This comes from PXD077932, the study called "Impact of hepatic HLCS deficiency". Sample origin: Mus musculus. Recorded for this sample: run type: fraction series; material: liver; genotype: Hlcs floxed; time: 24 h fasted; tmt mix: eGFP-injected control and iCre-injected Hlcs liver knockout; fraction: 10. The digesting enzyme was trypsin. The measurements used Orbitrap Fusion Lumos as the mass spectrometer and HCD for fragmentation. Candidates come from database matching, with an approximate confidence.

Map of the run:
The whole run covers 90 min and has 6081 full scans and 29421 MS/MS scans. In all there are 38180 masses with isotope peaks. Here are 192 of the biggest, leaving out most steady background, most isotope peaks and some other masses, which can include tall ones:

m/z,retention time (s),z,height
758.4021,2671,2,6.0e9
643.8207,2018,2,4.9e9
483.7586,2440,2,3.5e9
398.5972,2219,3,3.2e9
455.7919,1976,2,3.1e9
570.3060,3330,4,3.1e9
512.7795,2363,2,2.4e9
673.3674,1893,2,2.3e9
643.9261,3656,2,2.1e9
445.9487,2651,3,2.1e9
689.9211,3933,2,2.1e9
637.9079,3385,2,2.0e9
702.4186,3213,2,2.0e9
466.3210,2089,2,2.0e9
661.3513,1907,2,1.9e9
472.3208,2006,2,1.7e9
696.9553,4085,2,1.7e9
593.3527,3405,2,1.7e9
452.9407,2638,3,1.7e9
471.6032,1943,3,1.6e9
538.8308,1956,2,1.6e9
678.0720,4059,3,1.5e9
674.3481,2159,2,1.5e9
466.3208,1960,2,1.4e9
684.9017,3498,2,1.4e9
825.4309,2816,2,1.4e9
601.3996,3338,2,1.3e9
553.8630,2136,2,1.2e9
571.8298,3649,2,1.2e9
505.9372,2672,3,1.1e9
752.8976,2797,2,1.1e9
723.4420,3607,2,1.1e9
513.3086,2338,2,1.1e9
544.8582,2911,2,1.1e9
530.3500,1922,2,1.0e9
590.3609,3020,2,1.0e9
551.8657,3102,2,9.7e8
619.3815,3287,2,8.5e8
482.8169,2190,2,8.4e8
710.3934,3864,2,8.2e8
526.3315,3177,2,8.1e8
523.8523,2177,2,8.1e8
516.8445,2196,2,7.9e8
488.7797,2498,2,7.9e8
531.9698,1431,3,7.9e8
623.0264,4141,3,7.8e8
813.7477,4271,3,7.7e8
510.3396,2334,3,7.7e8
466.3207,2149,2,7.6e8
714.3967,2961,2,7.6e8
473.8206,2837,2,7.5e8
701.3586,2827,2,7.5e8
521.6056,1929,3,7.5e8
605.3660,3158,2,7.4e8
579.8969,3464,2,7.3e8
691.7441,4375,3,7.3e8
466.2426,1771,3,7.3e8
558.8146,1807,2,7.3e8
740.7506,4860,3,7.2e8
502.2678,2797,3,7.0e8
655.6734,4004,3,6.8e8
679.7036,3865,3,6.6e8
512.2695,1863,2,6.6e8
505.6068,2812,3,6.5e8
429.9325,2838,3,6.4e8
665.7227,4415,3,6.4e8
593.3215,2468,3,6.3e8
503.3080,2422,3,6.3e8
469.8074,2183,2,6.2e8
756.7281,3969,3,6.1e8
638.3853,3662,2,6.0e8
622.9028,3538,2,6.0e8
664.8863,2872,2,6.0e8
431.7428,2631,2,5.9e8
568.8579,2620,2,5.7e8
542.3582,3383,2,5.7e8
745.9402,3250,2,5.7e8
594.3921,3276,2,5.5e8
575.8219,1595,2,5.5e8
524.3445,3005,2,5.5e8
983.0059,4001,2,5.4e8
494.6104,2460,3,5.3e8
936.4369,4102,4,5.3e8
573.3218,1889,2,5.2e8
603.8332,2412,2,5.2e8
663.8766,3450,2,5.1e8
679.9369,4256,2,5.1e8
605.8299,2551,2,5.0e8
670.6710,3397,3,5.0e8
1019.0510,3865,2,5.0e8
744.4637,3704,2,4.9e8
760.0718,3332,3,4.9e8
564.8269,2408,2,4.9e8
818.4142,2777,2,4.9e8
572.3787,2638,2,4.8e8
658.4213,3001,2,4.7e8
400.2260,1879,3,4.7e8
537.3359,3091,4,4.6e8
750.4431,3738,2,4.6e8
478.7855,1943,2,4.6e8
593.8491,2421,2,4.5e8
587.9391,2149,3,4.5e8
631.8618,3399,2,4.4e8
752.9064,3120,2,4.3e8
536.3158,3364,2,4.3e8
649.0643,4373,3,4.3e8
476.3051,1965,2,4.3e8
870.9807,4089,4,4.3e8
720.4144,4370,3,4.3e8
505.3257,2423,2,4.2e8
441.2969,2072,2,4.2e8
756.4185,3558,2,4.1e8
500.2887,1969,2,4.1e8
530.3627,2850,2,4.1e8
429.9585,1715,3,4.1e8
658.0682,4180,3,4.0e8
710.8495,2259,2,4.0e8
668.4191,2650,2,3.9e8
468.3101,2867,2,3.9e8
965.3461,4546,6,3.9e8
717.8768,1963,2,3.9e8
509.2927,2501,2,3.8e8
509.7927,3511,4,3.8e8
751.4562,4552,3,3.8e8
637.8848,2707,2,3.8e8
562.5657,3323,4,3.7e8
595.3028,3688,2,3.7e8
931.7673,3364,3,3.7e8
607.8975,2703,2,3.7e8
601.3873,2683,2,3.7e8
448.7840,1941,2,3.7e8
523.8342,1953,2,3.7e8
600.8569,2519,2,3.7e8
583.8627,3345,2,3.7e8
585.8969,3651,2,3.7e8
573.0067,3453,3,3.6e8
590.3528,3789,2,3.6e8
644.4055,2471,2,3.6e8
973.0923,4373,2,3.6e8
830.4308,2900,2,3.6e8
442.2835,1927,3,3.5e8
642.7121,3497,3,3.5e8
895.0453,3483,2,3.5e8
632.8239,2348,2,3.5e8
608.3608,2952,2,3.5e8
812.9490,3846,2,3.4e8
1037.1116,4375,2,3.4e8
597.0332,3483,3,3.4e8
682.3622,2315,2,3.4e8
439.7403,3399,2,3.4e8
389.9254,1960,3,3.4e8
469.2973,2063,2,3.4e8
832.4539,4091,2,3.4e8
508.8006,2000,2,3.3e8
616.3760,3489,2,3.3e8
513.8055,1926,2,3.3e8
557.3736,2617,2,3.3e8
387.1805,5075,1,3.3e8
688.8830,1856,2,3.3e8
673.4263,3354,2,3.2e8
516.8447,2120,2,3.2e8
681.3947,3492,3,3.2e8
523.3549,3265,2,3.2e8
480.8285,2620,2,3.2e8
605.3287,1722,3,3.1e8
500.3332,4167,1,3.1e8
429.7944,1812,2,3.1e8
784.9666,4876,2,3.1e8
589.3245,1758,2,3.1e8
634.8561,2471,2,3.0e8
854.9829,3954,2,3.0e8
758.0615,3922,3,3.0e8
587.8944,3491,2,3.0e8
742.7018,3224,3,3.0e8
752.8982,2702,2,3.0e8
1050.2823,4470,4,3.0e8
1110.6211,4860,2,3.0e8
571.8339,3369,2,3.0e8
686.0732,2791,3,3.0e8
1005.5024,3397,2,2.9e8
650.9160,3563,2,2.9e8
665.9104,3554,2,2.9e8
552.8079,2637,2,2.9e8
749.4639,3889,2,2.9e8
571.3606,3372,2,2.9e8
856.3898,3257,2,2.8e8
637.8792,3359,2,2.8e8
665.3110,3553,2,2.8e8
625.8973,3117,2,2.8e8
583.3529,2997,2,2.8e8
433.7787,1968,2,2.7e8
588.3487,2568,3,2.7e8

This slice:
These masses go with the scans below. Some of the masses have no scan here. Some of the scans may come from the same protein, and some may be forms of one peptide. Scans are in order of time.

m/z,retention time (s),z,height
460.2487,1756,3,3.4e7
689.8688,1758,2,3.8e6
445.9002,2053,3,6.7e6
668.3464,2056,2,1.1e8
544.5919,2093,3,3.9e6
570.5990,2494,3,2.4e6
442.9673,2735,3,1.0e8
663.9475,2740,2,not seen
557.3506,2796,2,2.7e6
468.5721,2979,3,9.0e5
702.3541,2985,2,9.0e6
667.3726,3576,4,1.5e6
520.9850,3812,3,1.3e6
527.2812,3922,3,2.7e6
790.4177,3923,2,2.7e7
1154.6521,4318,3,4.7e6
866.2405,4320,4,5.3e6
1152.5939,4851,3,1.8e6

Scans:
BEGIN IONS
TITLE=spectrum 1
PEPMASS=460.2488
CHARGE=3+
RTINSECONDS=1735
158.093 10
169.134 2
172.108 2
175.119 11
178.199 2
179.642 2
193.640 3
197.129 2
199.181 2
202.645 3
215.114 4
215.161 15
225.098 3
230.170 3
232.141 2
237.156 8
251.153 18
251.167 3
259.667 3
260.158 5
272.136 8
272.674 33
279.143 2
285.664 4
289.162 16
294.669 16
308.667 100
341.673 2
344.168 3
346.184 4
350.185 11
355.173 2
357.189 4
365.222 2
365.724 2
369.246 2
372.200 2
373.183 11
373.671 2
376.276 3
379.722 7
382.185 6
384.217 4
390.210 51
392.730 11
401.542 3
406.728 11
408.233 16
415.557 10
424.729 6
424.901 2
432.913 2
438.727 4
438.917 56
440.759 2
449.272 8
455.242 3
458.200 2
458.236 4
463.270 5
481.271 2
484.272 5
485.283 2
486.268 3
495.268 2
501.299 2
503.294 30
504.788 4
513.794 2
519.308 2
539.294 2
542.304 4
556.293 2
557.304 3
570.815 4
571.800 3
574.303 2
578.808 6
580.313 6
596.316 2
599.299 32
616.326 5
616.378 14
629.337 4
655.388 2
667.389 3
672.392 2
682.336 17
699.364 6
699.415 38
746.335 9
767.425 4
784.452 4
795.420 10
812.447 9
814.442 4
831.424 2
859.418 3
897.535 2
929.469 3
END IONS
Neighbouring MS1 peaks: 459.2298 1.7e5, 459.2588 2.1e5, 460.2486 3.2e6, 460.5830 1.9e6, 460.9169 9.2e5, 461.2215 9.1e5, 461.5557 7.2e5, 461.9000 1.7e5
Possible peptides:
1. (tmt)-RDDM(ox)LITGGR, probability 0.99
Peaks accounted for:
- 158.093: y1-NH3
- 175.119: y1
- 193.640: b1++
- 215.114: y2-NH3
- 230.170: tag ion
- 232.141: y2
- 251.153: b2++
- 272.136: y3-NH3
- 289.162: y3
- 308.667: b3++
- 372.200: y4-H2O
- 373.183: y4-NH3
- 373.671: b4-NH3++
- 382.185: b4++
- 390.210: y4
- 438.727: b5++
- 438.917: precursor-CH4SO+++
- 484.272: b2-NH3
- 485.283: y5-H2O
- 486.268: y5-NH3
- 495.268: b6++
- 501.299: b2
- 503.294: y5
- 574.303: b8++
- 599.299: b3-NH3
- 616.326: b3
- 616.378: y6
- 699.364: b4-CH4SO
- 699.415: y7-CH4SO
- 746.335: b4-NH3
- 812.447: b5-CH4SO
- 814.442: y8-CH4SO
- 859.418: b5-NH3
- 929.469: y9-CH4SO

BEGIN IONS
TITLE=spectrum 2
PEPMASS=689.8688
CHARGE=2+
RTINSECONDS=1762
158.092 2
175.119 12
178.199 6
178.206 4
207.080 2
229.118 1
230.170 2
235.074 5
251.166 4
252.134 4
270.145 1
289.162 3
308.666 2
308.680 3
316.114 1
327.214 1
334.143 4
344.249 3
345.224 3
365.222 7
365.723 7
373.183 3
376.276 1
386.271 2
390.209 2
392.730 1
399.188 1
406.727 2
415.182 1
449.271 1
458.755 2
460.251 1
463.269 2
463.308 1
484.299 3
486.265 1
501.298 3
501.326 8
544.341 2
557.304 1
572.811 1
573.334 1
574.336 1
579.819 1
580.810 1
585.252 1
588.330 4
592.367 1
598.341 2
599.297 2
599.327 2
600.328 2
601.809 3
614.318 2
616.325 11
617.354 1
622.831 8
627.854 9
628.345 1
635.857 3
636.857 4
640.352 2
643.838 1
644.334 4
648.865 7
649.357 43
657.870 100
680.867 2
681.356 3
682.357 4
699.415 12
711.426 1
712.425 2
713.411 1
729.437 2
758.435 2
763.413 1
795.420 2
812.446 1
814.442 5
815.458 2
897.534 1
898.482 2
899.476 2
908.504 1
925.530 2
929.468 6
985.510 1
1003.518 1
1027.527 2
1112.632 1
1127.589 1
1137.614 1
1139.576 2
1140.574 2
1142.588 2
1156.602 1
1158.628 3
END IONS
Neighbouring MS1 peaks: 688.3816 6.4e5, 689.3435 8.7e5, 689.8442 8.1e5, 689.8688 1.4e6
The same neutral mass as scan 1, at another charge and at about the same time. The peaks in common include that scan's b2, b3, y1, y3 and y4.
Possible peptides:
1. (tmt)-RDDM(ox)LITGGR, probability 0.90
Peaks accounted for:
- 158.092: y1-NH3
- 175.119: y1
- 230.170: tag ion
- 289.162: y3
- 373.183: y4-NH3
- 386.271: b1
- 390.209: y4
- 486.265: y5-NH3
- 501.298: b2
- 588.330: a3
- 599.297: b3-NH3
- 616.325: b3
- 657.870: precursor-CH4SO++
- 680.867: precursor-H2O++
- 681.356: precursor-NH3++
- 699.415: y7-CH4SO
- 763.413: y7
- 812.446: b5-CH4SO
- 814.442: y8-CH4SO
- 925.530: b6-CH4SO
- 929.468: y9-CH4SO

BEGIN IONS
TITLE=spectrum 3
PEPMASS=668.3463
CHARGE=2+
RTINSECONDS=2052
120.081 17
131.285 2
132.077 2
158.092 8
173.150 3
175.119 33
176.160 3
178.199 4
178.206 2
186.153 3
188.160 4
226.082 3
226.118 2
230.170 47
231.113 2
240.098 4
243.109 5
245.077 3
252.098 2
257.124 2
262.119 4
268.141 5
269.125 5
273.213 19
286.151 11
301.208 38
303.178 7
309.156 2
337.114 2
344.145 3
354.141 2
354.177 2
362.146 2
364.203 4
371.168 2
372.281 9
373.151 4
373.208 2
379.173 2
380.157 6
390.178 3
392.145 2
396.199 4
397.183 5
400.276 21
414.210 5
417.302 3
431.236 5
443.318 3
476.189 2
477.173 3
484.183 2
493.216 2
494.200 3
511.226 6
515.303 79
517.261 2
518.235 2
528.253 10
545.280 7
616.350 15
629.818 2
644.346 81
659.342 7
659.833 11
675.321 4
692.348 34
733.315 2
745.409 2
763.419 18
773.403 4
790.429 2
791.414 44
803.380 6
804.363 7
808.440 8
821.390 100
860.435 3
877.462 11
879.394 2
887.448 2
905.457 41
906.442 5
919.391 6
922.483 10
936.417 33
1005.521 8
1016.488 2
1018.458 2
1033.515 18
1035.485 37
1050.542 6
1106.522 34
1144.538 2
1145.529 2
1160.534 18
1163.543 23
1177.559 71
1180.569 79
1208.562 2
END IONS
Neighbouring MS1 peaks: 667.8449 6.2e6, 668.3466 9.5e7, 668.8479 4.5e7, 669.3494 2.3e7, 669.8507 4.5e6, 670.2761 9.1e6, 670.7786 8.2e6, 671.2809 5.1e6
Possible peptides:
1. (tmt)-AVDEFNQQR, probability 0.99
Peaks accounted for:
- 120.081: imm. F
- 158.092: y1-NH3
- 175.119: y1
- 230.170: tag ion
- 243.109: NQ internal
- 245.077: DE internal
- 257.124: QQ internal
- 262.119: FN internal
- 273.213: a1
- 286.151: y2-NH3
- 301.208: b1
- 303.178: y2
- 344.145: VDE internal
- 371.168: NQQ internal
- 372.281: a2
- 390.178: FNQ internal
- 392.145: DEF internal
- 400.276: b2
- 414.210: y3-NH3
- 431.236: y3
- 515.303: b3
- 518.235: FNQQ internal
- 528.253: y4-NH3
- 545.280: y4
- 616.350: a4
- 644.346: b4
- 659.342: precursor-H2O++
- 659.833: precursor-NH3++
- 675.321: y5-NH3
- 692.348: y5
- 763.419: a5
- 773.403: b5-H2O
- 791.414: b5
- 803.380: y6-H2O
- 804.363: y6-NH3
- 821.390: y6
- 877.462: a6
- 887.448: b6-H2O
- 905.457: b6
- 919.391: y7-NH3
- 936.417: y7
- 1005.521: a7
- 1016.488: b7-NH3
- 1018.458: y8-NH3
- 1033.515: b7
- 1035.485: y8
- 1144.538: b8-NH3

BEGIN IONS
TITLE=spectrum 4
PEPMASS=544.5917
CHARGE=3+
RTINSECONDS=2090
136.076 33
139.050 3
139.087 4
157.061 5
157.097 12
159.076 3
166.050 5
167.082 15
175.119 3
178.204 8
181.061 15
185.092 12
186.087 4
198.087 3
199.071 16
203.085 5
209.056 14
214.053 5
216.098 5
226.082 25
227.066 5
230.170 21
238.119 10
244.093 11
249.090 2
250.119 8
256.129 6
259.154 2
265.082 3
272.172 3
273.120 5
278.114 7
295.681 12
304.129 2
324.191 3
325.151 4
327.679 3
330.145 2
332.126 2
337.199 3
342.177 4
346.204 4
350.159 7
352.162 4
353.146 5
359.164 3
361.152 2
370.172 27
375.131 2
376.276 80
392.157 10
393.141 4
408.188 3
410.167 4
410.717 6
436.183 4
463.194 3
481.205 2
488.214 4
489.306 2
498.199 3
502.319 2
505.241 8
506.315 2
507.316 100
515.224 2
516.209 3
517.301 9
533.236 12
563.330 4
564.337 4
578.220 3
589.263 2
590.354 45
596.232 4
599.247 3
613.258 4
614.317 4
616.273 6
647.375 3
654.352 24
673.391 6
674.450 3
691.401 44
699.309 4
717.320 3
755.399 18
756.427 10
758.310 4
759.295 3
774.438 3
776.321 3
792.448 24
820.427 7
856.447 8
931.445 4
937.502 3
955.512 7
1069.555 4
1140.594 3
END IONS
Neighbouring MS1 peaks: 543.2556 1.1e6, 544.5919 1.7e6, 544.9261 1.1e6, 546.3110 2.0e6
Possible peptides:
1. ENPSANYTTM(ox)MK(tmt), probability 0.99
Peaks accounted for:
- 136.076: imm. Y
- 216.098: a2
- 226.082: b2-H2O
- 227.066: b2-NH3
- 230.170: tag ion
- 238.119: PSA-H2O internal
- 244.093: b2
- 256.129: PSA internal
- 273.120: SAN internal
- 295.681: y3-CH4SO++
- 327.679: y3++
- 370.172: NPSA internal
- 376.276: y1
- 410.167: b4-H2O
- 436.183: SANY internal
- 481.205: b5-H2O
- 489.306: y2-H2O
- 507.316: y2
- 533.236: PSANY internal
- 590.354: y3-CH4SO
- 596.232: b6-NH3
- 613.258: b6
- 654.352: y3
- 691.401: y4-CH4SO
- 755.399: y4
- 758.310: b7-H2O
- 759.295: b7-NH3
- 776.321: b7
- 792.448: y5-CH4SO
- 856.447: y5
- 955.512: y6-CH4SO
- 1069.555: y7-CH4SO
- 1140.594: y8-CH4SO

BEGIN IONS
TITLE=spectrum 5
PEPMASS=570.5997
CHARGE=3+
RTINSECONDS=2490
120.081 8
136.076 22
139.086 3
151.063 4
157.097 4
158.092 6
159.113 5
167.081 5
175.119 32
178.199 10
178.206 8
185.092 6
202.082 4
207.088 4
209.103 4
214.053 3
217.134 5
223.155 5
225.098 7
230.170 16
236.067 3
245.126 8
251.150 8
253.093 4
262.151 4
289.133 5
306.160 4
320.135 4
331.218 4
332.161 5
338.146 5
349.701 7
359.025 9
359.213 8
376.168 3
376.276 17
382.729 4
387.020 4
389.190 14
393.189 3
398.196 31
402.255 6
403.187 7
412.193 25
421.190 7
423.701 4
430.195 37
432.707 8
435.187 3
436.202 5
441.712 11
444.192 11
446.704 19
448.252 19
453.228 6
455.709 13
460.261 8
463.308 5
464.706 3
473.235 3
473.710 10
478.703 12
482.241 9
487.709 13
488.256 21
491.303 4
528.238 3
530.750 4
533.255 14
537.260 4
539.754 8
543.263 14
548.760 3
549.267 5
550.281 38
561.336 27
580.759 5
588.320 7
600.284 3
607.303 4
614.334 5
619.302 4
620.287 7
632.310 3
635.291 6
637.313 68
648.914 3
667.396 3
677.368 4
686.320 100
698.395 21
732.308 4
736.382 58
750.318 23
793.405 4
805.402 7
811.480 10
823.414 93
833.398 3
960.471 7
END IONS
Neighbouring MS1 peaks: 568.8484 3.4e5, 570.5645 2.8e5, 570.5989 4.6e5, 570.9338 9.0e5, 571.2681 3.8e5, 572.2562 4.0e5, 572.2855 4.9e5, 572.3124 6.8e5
Possible peptides:
1. (tmt)-EEM(ox)DHSVSPFMR, probability 0.99
Peaks accounted for:
- 120.081: imm. F
- 157.097: SP-CO internal
- 158.092: y1-NH3
- 167.081: SP-H2O internal
- 175.119: y1
- 185.092: SP internal
- 207.088: HS-H2O internal
- 225.098: HS internal
- 230.170: tag ion
- 253.093: DH internal
- 289.133: y2-NH3
- 306.160: y2
- 331.218: a1
- 332.161: SPF internal
- 359.213: b1
- 376.168: PFM internal
- 435.187: b5-H2O++
- 436.202: y3-NH3
- 444.192: b5++
- 453.228: y3
- 460.261: a2
- 478.703: b6-H2O++
- 487.709: b6++
- 488.256: b2
- 528.238: b7-H2O++
- 533.255: y4-NH3
- 549.267: precursor-CH4SO+++
- 550.281: y4
- 580.759: b8++
- 607.303: a3
- 619.302: y5-H2O
- 620.287: y5-NH3
- 635.291: b3
- 637.313: y5
- 686.320: b4-CH4SO
- 732.308: b4-H2O
- 736.382: y6
- 750.318: b4
- 805.402: y7-H2O
- 823.414: y7
- 960.471: y8

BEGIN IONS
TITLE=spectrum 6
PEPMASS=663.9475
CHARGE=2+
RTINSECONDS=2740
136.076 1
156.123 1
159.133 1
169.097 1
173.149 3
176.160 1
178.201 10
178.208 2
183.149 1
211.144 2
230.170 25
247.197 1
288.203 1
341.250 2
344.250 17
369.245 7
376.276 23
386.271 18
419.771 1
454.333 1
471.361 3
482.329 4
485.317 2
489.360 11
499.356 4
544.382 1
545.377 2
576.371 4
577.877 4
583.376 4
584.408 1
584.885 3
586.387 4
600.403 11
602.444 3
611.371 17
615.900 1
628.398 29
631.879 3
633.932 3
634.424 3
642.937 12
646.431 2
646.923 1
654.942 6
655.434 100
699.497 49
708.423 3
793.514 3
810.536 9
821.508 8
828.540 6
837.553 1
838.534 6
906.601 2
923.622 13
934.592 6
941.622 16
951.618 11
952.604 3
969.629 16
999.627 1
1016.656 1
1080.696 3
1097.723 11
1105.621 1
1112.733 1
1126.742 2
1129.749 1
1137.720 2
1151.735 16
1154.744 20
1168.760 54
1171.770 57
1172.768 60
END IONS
Possible peptides:
1. (tmt)-RLEPIIK(tmt), probability 0.99
Peaks accounted for:
- 183.149: PI-CO internal
- 211.144: PI internal
- 230.170: tag ion
- 376.276: y1
- 386.271: b1
- 419.771: b5++
- 471.361: a2
- 482.329: b2-NH3
- 489.360: y2
- 499.356: b2
- 600.403: a3
- 602.444: y3
- 611.371: b3-NH3
- 628.398: b3
- 654.942: precursor-H2O++
- 655.434: precursor-NH3++
- 699.497: y4
- 708.423: b4-NH3
- 810.536: y5-H2O
- 821.508: b5-NH3
- 828.540: y5
- 838.534: b5
- 923.622: a6
- 934.592: b6-NH3
- 941.622: y6
- 951.618: b6

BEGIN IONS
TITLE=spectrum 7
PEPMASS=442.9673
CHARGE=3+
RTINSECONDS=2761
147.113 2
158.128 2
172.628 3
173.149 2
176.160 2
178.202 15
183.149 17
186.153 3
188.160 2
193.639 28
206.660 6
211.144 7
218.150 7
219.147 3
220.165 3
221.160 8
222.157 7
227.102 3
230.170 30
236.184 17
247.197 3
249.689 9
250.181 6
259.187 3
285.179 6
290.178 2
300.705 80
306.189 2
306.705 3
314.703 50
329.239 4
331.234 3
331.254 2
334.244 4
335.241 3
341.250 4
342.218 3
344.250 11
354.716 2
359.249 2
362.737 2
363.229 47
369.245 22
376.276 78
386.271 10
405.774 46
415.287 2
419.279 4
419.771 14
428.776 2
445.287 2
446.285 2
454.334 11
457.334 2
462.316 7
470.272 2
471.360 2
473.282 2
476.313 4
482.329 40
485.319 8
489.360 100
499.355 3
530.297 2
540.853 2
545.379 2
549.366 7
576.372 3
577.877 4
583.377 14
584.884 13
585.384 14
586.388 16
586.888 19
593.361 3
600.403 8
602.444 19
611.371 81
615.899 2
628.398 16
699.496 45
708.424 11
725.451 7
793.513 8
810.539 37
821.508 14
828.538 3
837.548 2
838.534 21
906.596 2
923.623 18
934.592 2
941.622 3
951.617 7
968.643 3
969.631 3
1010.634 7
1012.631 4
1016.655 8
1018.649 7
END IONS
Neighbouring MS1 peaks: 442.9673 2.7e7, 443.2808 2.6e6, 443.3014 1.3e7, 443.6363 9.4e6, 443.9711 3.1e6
Same neutral mass as scan 6, in a different charge state and at about the same time. Shared peaks include that scan's b5++, b6, y1, y2, y3, y4, y5 and y6.
Possible peptides:
1. (tmt)-RLEPIIK(tmt), probability 0.99
Peaks accounted for:
- 183.149: PI-CO internal
- 193.639: b1++
- 211.144: PI internal
- 227.102: EP internal
- 230.170: tag ion
- 250.181: b2++
- 306.189: b3-NH3++
- 314.703: b3++
- 354.716: b4-NH3++
- 359.249: y1-NH3
- 363.229: b4++
- 376.276: y1
- 386.271: b1
- 419.771: b5++
- 471.360: a2
- 476.313: b6++
- 482.329: b2-NH3
- 489.360: y2
- 499.355: b2
- 600.403: a3
- 602.444: y3
- 611.371: b3-NH3
- 628.398: b3
- 699.496: y4
- 708.424: b4-NH3
- 725.451: b4
- 810.539: a5
- 821.508: b5-NH3
- 828.538: y5
- 838.534: b5
- 923.623: a6
- 934.592: b6-NH3
- 941.622: y6
- 951.617: b6

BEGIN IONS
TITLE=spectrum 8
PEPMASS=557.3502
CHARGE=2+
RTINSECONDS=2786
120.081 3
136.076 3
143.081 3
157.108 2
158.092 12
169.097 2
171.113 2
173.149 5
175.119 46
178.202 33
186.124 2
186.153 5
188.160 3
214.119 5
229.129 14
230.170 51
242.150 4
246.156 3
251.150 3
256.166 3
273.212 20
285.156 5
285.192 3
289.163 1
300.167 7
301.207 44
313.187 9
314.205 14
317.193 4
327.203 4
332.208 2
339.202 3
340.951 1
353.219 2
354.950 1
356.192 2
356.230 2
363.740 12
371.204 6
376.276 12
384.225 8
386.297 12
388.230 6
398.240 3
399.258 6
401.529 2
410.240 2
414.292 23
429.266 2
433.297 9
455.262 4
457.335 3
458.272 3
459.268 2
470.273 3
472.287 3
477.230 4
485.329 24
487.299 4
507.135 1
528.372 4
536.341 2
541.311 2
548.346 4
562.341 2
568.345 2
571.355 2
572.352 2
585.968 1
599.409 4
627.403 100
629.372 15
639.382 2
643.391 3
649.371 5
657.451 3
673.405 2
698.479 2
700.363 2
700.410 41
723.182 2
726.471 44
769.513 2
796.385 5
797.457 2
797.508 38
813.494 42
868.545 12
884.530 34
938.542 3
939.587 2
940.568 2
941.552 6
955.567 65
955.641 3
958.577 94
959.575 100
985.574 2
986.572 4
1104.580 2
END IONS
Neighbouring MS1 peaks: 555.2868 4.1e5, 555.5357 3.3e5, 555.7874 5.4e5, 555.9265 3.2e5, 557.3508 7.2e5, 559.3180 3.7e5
Possible peptides:
1. (tmt)-AIAAAVAAAR, probability 0.99
Peaks accounted for:
- 143.081: AA internal
- 157.108: y1-H2O
- 158.092: y1-NH3
- 171.113: AV internal
- 175.119: y1
- 214.119: AAA internal
- 229.129: y2-NH3
- 230.170: tag ion
- 242.150: AAV internal
- 246.156: y2
- 256.166: IAA internal
- 273.212: a1
- 300.167: y3-NH3
- 301.207: b1
- 313.187: AAAV internal
- 317.193: y3
- 327.203: IAAA internal
- 371.204: y4-NH3
- 386.297: a2
- 388.230: y4
- 414.292: b2
- 457.335: a3
- 470.273: y5-NH3
- 485.329: b3
- 487.299: y5
- 541.311: y6-NH3
- 548.346: precursor-H2O++
- 599.409: a5
- 627.403: b5
- 629.372: y7
- 698.479: a6
- 700.410: y8
- 726.471: b6
- 769.513: a7
- 797.508: b7
- 813.494: y9
- 868.545: b8
- 939.587: b9

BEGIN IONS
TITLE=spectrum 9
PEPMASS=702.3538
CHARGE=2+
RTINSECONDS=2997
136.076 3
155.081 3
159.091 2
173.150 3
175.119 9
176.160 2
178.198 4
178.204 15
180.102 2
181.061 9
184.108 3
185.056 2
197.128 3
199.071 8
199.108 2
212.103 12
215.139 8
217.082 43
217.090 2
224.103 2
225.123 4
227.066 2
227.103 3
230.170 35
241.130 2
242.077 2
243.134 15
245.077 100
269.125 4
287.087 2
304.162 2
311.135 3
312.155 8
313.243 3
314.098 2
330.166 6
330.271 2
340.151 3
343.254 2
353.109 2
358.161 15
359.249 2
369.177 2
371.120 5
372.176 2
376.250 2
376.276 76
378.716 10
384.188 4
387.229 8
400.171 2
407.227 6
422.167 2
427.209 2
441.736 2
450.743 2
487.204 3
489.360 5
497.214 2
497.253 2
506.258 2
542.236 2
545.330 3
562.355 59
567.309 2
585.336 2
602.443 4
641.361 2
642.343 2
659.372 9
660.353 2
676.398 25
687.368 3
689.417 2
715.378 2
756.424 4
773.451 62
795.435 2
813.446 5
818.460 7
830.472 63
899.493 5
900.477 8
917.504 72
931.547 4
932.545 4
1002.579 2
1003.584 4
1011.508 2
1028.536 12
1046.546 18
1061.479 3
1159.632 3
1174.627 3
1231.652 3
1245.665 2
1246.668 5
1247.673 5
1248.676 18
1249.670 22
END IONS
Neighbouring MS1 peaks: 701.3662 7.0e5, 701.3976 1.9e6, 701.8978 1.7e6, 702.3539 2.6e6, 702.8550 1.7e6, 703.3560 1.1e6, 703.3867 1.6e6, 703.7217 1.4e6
Possible peptides:
1. DELESGPNWK(tmt), probability 0.99
Peaks accounted for:
- 155.081: GP internal
- 159.091: imm. W
- 184.108: PN-CO internal
- 212.103: PN internal
- 215.139: EL-CO internal
- 217.082: a2
- 225.123: EL-H2O internal
- 227.066: b2-H2O
- 230.170: tag ion
- 243.134: EL internal
- 245.077: b2
- 269.125: GPN internal
- 330.166: a3
- 340.151: b3-H2O
- 358.161: b3
- 359.249: y1-NH3
- 372.176: ELE internal
- 376.276: y1
- 407.227: y5-NH3++
- 450.743: y6-NH3++
- 487.204: b4
- 545.330: y2-NH3
- 562.355: y2
- 659.372: y3-NH3
- 676.398: y3
- 756.424: y4-NH3
- 773.451: y4
- 813.446: y5-NH3
- 830.472: y5
- 899.493: y6-H2O
- 900.477: y6-NH3
- 917.504: y6
- 1028.536: y7-H2O
- 1046.546: y7
- 1159.632: y8

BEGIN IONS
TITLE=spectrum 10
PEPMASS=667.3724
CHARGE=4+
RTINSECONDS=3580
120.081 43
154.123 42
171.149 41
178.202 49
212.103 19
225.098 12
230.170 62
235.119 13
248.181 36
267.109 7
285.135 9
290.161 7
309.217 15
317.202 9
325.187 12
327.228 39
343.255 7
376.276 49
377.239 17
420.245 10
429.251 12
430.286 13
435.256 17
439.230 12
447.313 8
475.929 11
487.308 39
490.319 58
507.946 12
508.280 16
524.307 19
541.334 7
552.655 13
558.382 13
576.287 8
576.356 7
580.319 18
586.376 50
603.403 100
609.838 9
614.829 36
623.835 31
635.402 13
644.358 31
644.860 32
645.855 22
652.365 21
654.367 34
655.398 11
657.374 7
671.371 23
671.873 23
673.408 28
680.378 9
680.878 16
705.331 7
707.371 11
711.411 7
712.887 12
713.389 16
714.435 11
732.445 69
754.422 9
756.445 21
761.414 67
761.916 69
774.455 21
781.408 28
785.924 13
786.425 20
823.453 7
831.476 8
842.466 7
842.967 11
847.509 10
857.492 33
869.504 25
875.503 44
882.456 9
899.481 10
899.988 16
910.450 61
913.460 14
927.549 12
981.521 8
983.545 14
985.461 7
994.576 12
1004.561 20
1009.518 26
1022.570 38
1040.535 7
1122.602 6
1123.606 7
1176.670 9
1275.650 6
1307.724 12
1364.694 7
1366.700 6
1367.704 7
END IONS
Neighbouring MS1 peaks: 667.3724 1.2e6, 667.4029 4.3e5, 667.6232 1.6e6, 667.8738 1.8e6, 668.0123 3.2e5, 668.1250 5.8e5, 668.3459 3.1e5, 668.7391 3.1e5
Possible peptides:
1. (tmt)-SLGVSTTFHSLPNLNHELNK(tmt), probability 0.99
Peaks accounted for:
- 120.081: imm. F
- 212.103: PN internal
- 225.098: HS internal
- 230.170: tag ion
- 267.109: HE internal
- 285.135: FH internal
- 317.202: b1
- 325.187: LPN internal
- 376.276: y1
- 430.286: b2
- 435.256: y5++
- 439.230: PNLN internal
- 487.308: b3
- 490.319: y2
- 558.382: a4
- 576.287: PNLNH internal
- 580.319: b9++
- 586.376: b4
- 603.403: y3
- 614.829: b10-H2O++
- 623.835: b10++
- 645.855: y9-NH3++
- 654.367: y9++
- 655.398: b5-H2O
- 671.371: b11-H2O++
- 671.873: b11-H2O++ isotope
- 673.408: b5
- 680.378: b11++
- 705.331: PNLNHE internal
- 714.435: y4-H2O
- 732.445: y4
- 754.422: y11++
- 756.445: b6-H2O
- 774.455: b6
- 785.924: b13++
- 786.425: b13++ isotope
- 842.466: b14++
- 842.967: b14++ isotope
- 847.509: a7
- 857.492: b7-H2O
- 869.504: y5
- 875.503: b7
- 899.481: b15++
- 899.988: b15++ isotope
- 983.545: y6
- 994.576: a8
- 1004.561: b8-H2O
- 1022.570: b8
- 1307.724: y9

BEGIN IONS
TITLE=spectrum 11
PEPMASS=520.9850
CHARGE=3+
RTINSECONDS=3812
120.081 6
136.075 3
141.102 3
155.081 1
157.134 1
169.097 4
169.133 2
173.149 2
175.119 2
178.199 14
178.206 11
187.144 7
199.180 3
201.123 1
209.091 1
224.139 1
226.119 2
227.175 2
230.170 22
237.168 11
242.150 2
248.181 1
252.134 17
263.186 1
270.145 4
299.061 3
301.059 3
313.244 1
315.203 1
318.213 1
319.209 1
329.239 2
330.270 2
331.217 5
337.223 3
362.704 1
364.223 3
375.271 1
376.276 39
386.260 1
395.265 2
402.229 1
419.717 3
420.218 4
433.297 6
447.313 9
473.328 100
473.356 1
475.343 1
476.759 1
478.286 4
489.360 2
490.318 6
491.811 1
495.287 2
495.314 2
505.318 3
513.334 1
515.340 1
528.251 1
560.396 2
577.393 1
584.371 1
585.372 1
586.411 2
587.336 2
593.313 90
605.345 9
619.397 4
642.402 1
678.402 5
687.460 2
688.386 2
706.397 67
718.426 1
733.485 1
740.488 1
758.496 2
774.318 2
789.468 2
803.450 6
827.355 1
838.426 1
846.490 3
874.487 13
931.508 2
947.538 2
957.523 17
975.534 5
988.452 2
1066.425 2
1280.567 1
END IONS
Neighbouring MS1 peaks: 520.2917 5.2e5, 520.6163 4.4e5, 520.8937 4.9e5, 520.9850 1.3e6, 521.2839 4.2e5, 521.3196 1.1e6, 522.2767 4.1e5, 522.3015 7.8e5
Possible peptides:
1. (tmt)-TFDLPATIPK(tmt), probability 0.99
Peaks accounted for:
- 120.081: imm. F
- 141.102: PA-CO internal
- 169.097: PA internal
- 230.170: tag ion
- 237.168: y2++
- 252.134: PAT-H2O internal
- 270.145: PAT internal
- 331.217: b1
- 376.276: y1
- 473.328: y2
- 478.286: b2
- 586.411: y3
- 593.313: b3
- 678.402: a4
- 687.460: y4
- 688.386: b4-H2O
- 706.397: b4
- 740.488: y5-H2O
- 758.496: y5
- 803.450: b5
- 846.490: a6
- 874.487: b6
- 947.538: a7
- 957.523: b7-H2O
- 975.534: b7

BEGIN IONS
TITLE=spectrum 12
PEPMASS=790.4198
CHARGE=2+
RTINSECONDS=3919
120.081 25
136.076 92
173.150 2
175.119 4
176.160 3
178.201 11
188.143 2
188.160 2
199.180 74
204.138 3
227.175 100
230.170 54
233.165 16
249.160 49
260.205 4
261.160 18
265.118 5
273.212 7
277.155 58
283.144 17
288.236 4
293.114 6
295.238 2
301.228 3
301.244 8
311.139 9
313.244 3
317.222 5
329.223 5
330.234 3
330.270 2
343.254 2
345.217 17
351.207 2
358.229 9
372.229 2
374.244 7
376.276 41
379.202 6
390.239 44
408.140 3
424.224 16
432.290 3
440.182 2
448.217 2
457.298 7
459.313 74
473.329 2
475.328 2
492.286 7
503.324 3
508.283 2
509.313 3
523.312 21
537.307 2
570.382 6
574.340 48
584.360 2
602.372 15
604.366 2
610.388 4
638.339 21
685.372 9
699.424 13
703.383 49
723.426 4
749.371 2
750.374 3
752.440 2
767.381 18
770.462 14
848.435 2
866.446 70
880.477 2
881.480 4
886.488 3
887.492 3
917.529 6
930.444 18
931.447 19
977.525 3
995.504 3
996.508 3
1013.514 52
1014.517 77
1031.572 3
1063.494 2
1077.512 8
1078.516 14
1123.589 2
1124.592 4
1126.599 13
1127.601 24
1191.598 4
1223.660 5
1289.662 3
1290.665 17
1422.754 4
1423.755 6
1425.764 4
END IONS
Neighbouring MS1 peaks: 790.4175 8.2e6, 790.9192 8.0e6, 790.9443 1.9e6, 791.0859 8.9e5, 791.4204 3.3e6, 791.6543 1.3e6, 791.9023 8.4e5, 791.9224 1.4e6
Possible peptides:
1. ILYLFYEDM(ox)K(tmt), probability 0.99
Peaks accounted for:
- 120.081: imm. F
- 136.076: imm. Y
- 199.180: a2
- 227.175: b2
- 230.170: tag ion
- 372.229: b3-H2O
- 376.276: y1
- 390.239: b3
- 408.140: YED internal
- 424.224: YLF internal
- 440.182: FYE internal
- 459.313: y2-CH4SO
- 475.328: a4
- 503.324: b4
- 523.312: y2
- 537.307: LYLF internal
- 574.340: y3-CH4SO
- 638.339: y3
- 703.383: y4-CH4SO
- 749.371: y4-H2O
- 767.381: y4
- 866.446: y5-CH4SO
- 930.444: y5
- 931.447: y5 isotope
- 1013.514: y6-CH4SO
- 1077.512: y6
- 1126.599: y7-CH4SO
- 1289.662: y8-CH4SO

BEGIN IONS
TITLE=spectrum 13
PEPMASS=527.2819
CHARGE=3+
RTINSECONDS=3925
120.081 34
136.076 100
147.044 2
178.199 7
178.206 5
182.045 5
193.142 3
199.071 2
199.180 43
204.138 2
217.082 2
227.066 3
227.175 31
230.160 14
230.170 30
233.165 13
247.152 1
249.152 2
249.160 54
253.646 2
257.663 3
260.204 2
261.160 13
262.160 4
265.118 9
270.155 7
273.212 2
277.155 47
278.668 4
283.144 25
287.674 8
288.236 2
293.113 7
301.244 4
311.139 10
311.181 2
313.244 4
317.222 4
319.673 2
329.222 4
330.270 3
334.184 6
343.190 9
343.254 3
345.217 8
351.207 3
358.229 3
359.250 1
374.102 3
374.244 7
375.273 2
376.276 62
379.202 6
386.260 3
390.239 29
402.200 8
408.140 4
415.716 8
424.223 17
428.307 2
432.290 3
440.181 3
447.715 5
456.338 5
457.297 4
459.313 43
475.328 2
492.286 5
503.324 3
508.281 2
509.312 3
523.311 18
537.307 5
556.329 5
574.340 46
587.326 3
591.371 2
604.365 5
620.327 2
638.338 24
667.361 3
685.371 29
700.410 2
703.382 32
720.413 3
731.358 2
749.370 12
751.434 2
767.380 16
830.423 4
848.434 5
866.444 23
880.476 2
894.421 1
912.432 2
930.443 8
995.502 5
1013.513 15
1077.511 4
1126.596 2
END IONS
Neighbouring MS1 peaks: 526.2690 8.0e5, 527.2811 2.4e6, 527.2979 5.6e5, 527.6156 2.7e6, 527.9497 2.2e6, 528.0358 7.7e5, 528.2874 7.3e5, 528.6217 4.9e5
The same neutral mass as scan 12, in a different charge state and at about the same time. Shared peaks include that scan's b3, b4, y1, y2, y3, y4, y5 and y6.
Possible peptides:
1. ILYLFYEDM(ox)K(tmt), probability 0.99
Peaks accounted for:
- 120.081: imm. F
- 136.076: imm. Y
- 199.180: a2
- 227.175: b2
- 230.160: y2-CH4SO++
- 230.170: tag ion
- 253.646: y2-NH3++
- 262.160: y2++
- 287.674: y3-CH4SO++
- 319.673: y3++
- 359.250: y1-NH3
- 376.276: y1
- 390.239: b3
- 408.140: YED internal
- 424.223: YLF internal
- 440.181: FYE internal
- 459.313: y2-CH4SO
- 475.328: a4
- 503.324: b4
- 523.311: y2
- 537.307: LYLF internal
- 574.340: y3-CH4SO
- 620.327: y3-H2O
- 638.338: y3
- 703.382: y4-CH4SO
- 749.370: y4-H2O
- 767.380: y4
- 866.444: y5-CH4SO
- 912.432: y5-H2O
- 930.443: y5
- 1013.513: y6-CH4SO
- 1077.511: y6
- 1126.596: y7-CH4SO

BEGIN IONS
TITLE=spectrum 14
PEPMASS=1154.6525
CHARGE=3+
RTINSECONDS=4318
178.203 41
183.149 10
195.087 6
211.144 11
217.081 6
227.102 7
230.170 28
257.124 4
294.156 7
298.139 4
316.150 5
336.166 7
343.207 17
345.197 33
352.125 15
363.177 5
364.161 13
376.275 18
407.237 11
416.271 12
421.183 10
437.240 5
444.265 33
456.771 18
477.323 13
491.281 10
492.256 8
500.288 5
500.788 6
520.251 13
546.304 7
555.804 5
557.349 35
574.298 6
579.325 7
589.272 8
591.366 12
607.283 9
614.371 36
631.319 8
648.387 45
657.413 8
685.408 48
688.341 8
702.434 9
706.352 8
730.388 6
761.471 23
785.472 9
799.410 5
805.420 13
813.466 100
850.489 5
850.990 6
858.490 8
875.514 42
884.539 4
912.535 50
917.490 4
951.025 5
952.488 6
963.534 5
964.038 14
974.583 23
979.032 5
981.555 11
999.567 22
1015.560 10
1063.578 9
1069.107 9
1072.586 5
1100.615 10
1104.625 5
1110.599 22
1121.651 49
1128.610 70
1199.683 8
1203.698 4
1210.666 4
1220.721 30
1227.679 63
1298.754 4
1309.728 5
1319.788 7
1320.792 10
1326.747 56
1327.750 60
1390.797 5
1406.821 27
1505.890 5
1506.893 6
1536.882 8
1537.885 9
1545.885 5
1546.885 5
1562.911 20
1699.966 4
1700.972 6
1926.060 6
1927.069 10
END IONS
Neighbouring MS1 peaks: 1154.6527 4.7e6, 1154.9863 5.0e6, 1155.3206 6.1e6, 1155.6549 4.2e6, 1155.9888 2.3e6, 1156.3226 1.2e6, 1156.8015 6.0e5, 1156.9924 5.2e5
Possible peptides:
1. (tmt)-DVLGAQVSEVVPLPEHGVSVVFVNLGNTK(tmt), probability 0.99
Peaks accounted for:
- 183.149: PL-CO internal
- 195.087: HG internal
- 211.144: PL internal
- 217.081: SE internal
- 227.102: PE internal
- 230.170: tag ion
- 257.124: GAQ internal
- 294.156: HGV internal
- 298.139: VSE-H2O internal
- 316.150: VSE internal
- 345.197: b1
- 364.161: PEH internal
- 376.275: y1
- 416.271: a2
- 421.183: PEHG internal
- 437.240: PLPE internal
- 444.265: b2
- 477.323: y2
- 520.251: PEHGV internal
- 557.349: b3
- 574.298: PLPEH internal
- 591.366: y3
- 607.283: PEHGVS internal
- 614.371: b4
- 631.319: PLPEHG internal
- 648.387: y4
- 657.413: a5
- 685.408: b5
- 761.471: y5
- 785.472: a6
- 813.466: b6
- 850.489: y14++
- 850.990: y14++ isotope
- 858.490: y6-NH3
- 875.514: y6
- 884.539: a7
- 912.535: b7
- 963.534: y16++
- 974.583: y7
- 979.032: b17++
- 981.555: b8-H2O
- 999.567: b8
- 1063.578: b19-NH3++
- 1100.615: a9
- 1104.625: y8-NH3
- 1110.599: b9-H2O
- 1121.651: y8
- 1128.610: b9
- 1199.683: a10
- 1203.698: y9-NH3
- 1220.721: y9
- 1227.679: b10
- 1298.754: a11
- 1309.728: b11-NH3
- 1319.788: y10
- 1320.792: y10 isotope
- 1326.747: b11
- 1327.750: b11 isotope
- 1406.821: y11
- 1505.890: y12
- 1506.893: y12 isotope
- 1536.882: b13
- 1537.885: b13 isotope
- 1545.885: y13-NH3
- 1546.885: y13-NH3 isotope
- 1562.911: y13
- 1699.966: y14
- 1700.972: y14 isotope
- 1926.060: y16
- 1927.069: y16 isotope

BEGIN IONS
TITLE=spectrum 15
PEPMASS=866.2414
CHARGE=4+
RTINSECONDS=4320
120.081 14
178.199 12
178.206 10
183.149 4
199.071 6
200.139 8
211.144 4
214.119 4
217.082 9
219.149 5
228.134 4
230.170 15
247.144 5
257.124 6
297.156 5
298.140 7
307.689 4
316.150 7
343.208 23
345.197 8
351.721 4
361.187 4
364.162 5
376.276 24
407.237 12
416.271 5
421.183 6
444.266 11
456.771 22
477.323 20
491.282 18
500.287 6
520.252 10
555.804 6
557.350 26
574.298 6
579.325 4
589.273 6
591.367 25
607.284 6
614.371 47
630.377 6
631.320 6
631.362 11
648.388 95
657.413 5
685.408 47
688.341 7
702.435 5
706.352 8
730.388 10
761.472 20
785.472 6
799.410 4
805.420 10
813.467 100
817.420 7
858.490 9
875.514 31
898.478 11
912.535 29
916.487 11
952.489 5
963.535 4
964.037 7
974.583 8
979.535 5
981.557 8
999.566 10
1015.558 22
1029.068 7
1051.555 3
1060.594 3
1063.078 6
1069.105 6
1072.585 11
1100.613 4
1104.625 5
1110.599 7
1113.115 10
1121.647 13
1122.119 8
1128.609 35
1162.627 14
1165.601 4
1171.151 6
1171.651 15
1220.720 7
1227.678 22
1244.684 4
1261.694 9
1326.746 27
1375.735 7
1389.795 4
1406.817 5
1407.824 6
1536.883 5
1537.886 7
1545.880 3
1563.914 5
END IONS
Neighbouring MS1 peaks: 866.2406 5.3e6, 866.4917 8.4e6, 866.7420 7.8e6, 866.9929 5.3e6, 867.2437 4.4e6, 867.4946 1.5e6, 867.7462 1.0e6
Same neutral mass as scan 14, in a different charge state and at about the same time. Recurring here: that scan's y4, y5, y6, y7, y8, y9, y11 and y16++.
Possible peptides:
1. (tmt)-DVLGAQVSEVVPLPEHGVSVVFVNLGNTK(tmt), probability 0.99
Peaks accounted for:
- 120.081: imm. F
- 183.149: PL-CO internal
- 199.071: SE-H2O internal
- 200.139: QV-CO internal
- 211.144: PL internal
- 214.119: VN internal
- 217.082: SE internal
- 219.149: VF-CO internal
- 228.134: QV internal
- 230.170: tag ion
- 247.144: VF internal
- 257.124: GAQ internal
- 298.140: VSE-H2O internal
- 316.150: VSE internal
- 345.197: b1
- 361.187: FVN internal
- 364.162: PEH internal
- 376.276: y1
- 416.271: a2
- 421.183: PEHG internal
- 444.266: b2
- 477.323: y2
- 520.252: PEHGV internal
- 557.350: b3
- 574.298: PLPEH internal
- 591.367: y3
- 607.284: PEHGVS internal
- 614.371: b4
- 630.377: y4-H2O
- 631.320: PLPEHG internal
- 631.362: y4-NH3
- 648.388: y4
- 657.413: a5
- 685.408: b5
- 761.472: y5
- 785.472: a6
- 813.467: b6
- 858.490: y6-NH3
- 875.514: y6
- 912.535: b7
- 963.535: y16++
- 964.037: y16++ isotope
- 974.583: y7
- 981.557: b8-H2O
- 999.566: b8
- 1063.078: b19-H2O++
- 1100.613: a9
- 1104.625: y8-NH3
- 1110.599: b9-H2O
- 1121.647: y8
- 1128.609: b9
- 1171.151: b21++
- 1171.651: b21++ isotope
- 1220.720: y9
- 1227.678: b10
- 1244.684: b22++
- 1326.746: b11
- 1389.795: y11-NH3
- 1406.817: y11
- 1407.824: y11 isotope
- 1536.883: b13
- 1537.886: b13 isotope
- 1545.880: y13-NH3

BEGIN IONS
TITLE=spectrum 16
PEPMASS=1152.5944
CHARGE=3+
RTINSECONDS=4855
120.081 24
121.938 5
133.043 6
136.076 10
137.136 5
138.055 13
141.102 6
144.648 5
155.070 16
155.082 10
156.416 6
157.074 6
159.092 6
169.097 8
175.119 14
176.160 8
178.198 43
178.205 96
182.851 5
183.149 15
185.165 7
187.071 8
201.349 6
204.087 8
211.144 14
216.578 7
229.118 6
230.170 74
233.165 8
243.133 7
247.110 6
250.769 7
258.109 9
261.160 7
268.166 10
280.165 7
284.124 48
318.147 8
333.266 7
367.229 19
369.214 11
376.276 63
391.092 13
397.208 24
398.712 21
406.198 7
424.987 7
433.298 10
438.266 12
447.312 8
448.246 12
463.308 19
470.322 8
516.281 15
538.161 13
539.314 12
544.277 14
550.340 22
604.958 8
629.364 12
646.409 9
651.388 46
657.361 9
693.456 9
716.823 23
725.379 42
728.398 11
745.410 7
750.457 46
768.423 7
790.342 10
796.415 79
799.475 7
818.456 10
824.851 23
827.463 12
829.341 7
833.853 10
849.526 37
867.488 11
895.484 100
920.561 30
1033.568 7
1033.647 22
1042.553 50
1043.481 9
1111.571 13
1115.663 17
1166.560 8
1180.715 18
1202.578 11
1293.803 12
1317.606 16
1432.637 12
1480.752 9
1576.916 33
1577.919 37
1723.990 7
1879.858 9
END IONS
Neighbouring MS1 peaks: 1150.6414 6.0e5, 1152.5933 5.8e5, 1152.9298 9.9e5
Possible peptides:
1. (tmt)-HATGEAVFC(cam)DDM(ox)SVLPGELFLAVVTSSK(tmt) via the M+1 peak, probability 0.99
Peaks accounted for:
- 120.081: imm. F
- 133.043: imm. C(cam)
- 155.082: PG internal
- 183.149: LP-CO internal
- 187.071: GE internal
- 211.144: LP internal
- 230.170: tag ion
- 233.165: LF-CO internal
- 243.133: EL internal
- 258.109: GEA internal
- 261.160: LF internal
- 268.166: LPG internal
- 284.124: PGE internal
- 367.229: b1
- 376.276: y1
- 391.092: C(cam)DD internal
- 397.208: LPGE internal
- 398.712: b6++
- 438.266: b2
- 448.246: b7++
- 463.308: y2
- 538.161: FC(cam)DD internal
- 539.314: b3
- 544.277: PGELF internal
- 550.340: y3
- 651.388: y4
- 657.361: PGELFL internal
- 716.823: b11++
- 725.379: b5
- 750.457: y5
- 768.423: a6
- 790.342: b12++
- 796.415: b6
- 824.851: b13-H2O++
- 833.853: b13++
- 849.526: y6
- 867.488: a7
- 895.484: b7
- 920.561: y7
- 1033.647: y8
- 1042.553: b8
- 1180.715: y9
- 1202.578: b9
- 1293.803: y10
- 1317.606: b10
- 1432.637: b11
- 1576.916: y13
- 1577.919: y13 isotope

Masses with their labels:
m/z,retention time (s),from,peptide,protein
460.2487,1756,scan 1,(tmt)-RDDM(ox)LITGGR,Aox3
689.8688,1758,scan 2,(tmt)-RDDM(ox)LITGGR,Aox3
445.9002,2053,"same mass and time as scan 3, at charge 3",(tmt)-AVDEFNQQR,Aox3
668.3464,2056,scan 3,(tmt)-AVDEFNQQR,Aox3
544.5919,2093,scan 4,ENPSANYTTM(ox)MK(tmt),Sult1d1
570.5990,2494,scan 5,(tmt)-EEM(ox)DHSVSPFMR,Sult1d1
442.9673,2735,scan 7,(tmt)-RLEPIIK(tmt),Aox3
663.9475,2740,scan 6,(tmt)-RLEPIIK(tmt),Aox3
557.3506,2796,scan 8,(tmt)-AIAAAVAAAR,Aox3
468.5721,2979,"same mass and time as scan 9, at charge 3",DELESGPNWK(tmt),Icam1
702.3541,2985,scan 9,DELESGPNWK(tmt),Icam1
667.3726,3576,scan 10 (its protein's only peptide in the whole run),(tmt)-SLGVSTTFHSLPNLNHELNK(tmt),Lyplal1 (rests on one peptide)
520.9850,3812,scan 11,(tmt)-TFDLPATIPK(tmt),Icam1
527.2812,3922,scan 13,ILYLFYEDM(ox)K(tmt),Sult1d1 (or a close relative)
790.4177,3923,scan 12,ILYLFYEDM(ox)K(tmt),Sult1d1 (or a close relative)
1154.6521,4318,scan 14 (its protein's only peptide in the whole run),(tmt)-DVLGAQVSEVVPLPEHGVSVVFVNLGNTK(tmt),Mcee (rests on one peptide)
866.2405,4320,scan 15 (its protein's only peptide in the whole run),(tmt)-DVLGAQVSEVVPLPEHGVSVVFVNLGNTK(tmt),Mcee (rests on one peptide)
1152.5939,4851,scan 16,(tmt)-HATGEAVFC(cam)DDM(ox)SVLPGELFLAVVTSSK(tmt) via the M+1 peak,Aox3

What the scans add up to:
- Scans 1, 2, 3, 6, 7, 8 and 16: 5 peptides of Aldehyde oxidase 3 (Aox3, G3X982). These scans cover residues 592-619, 835-844, 988-996, 1105-1111 and 1278-1287 of its 1335 residues.
- Scans 4, 5, 12 and 13: 3 peptides of Sulfotransferase 1 family member D1 (Sult1d1, Q3UZZ6). These scans cover residues 188-197 and 234-257 of its 295 residues. 1 of the peptides could also come from a close relative.
- Scans 9 and 11: 2 peptides of Intercellular adhesion molecule 1 (Icam1, P13597). These scans cover residues 67-76 and 213-222 of its 537 residues.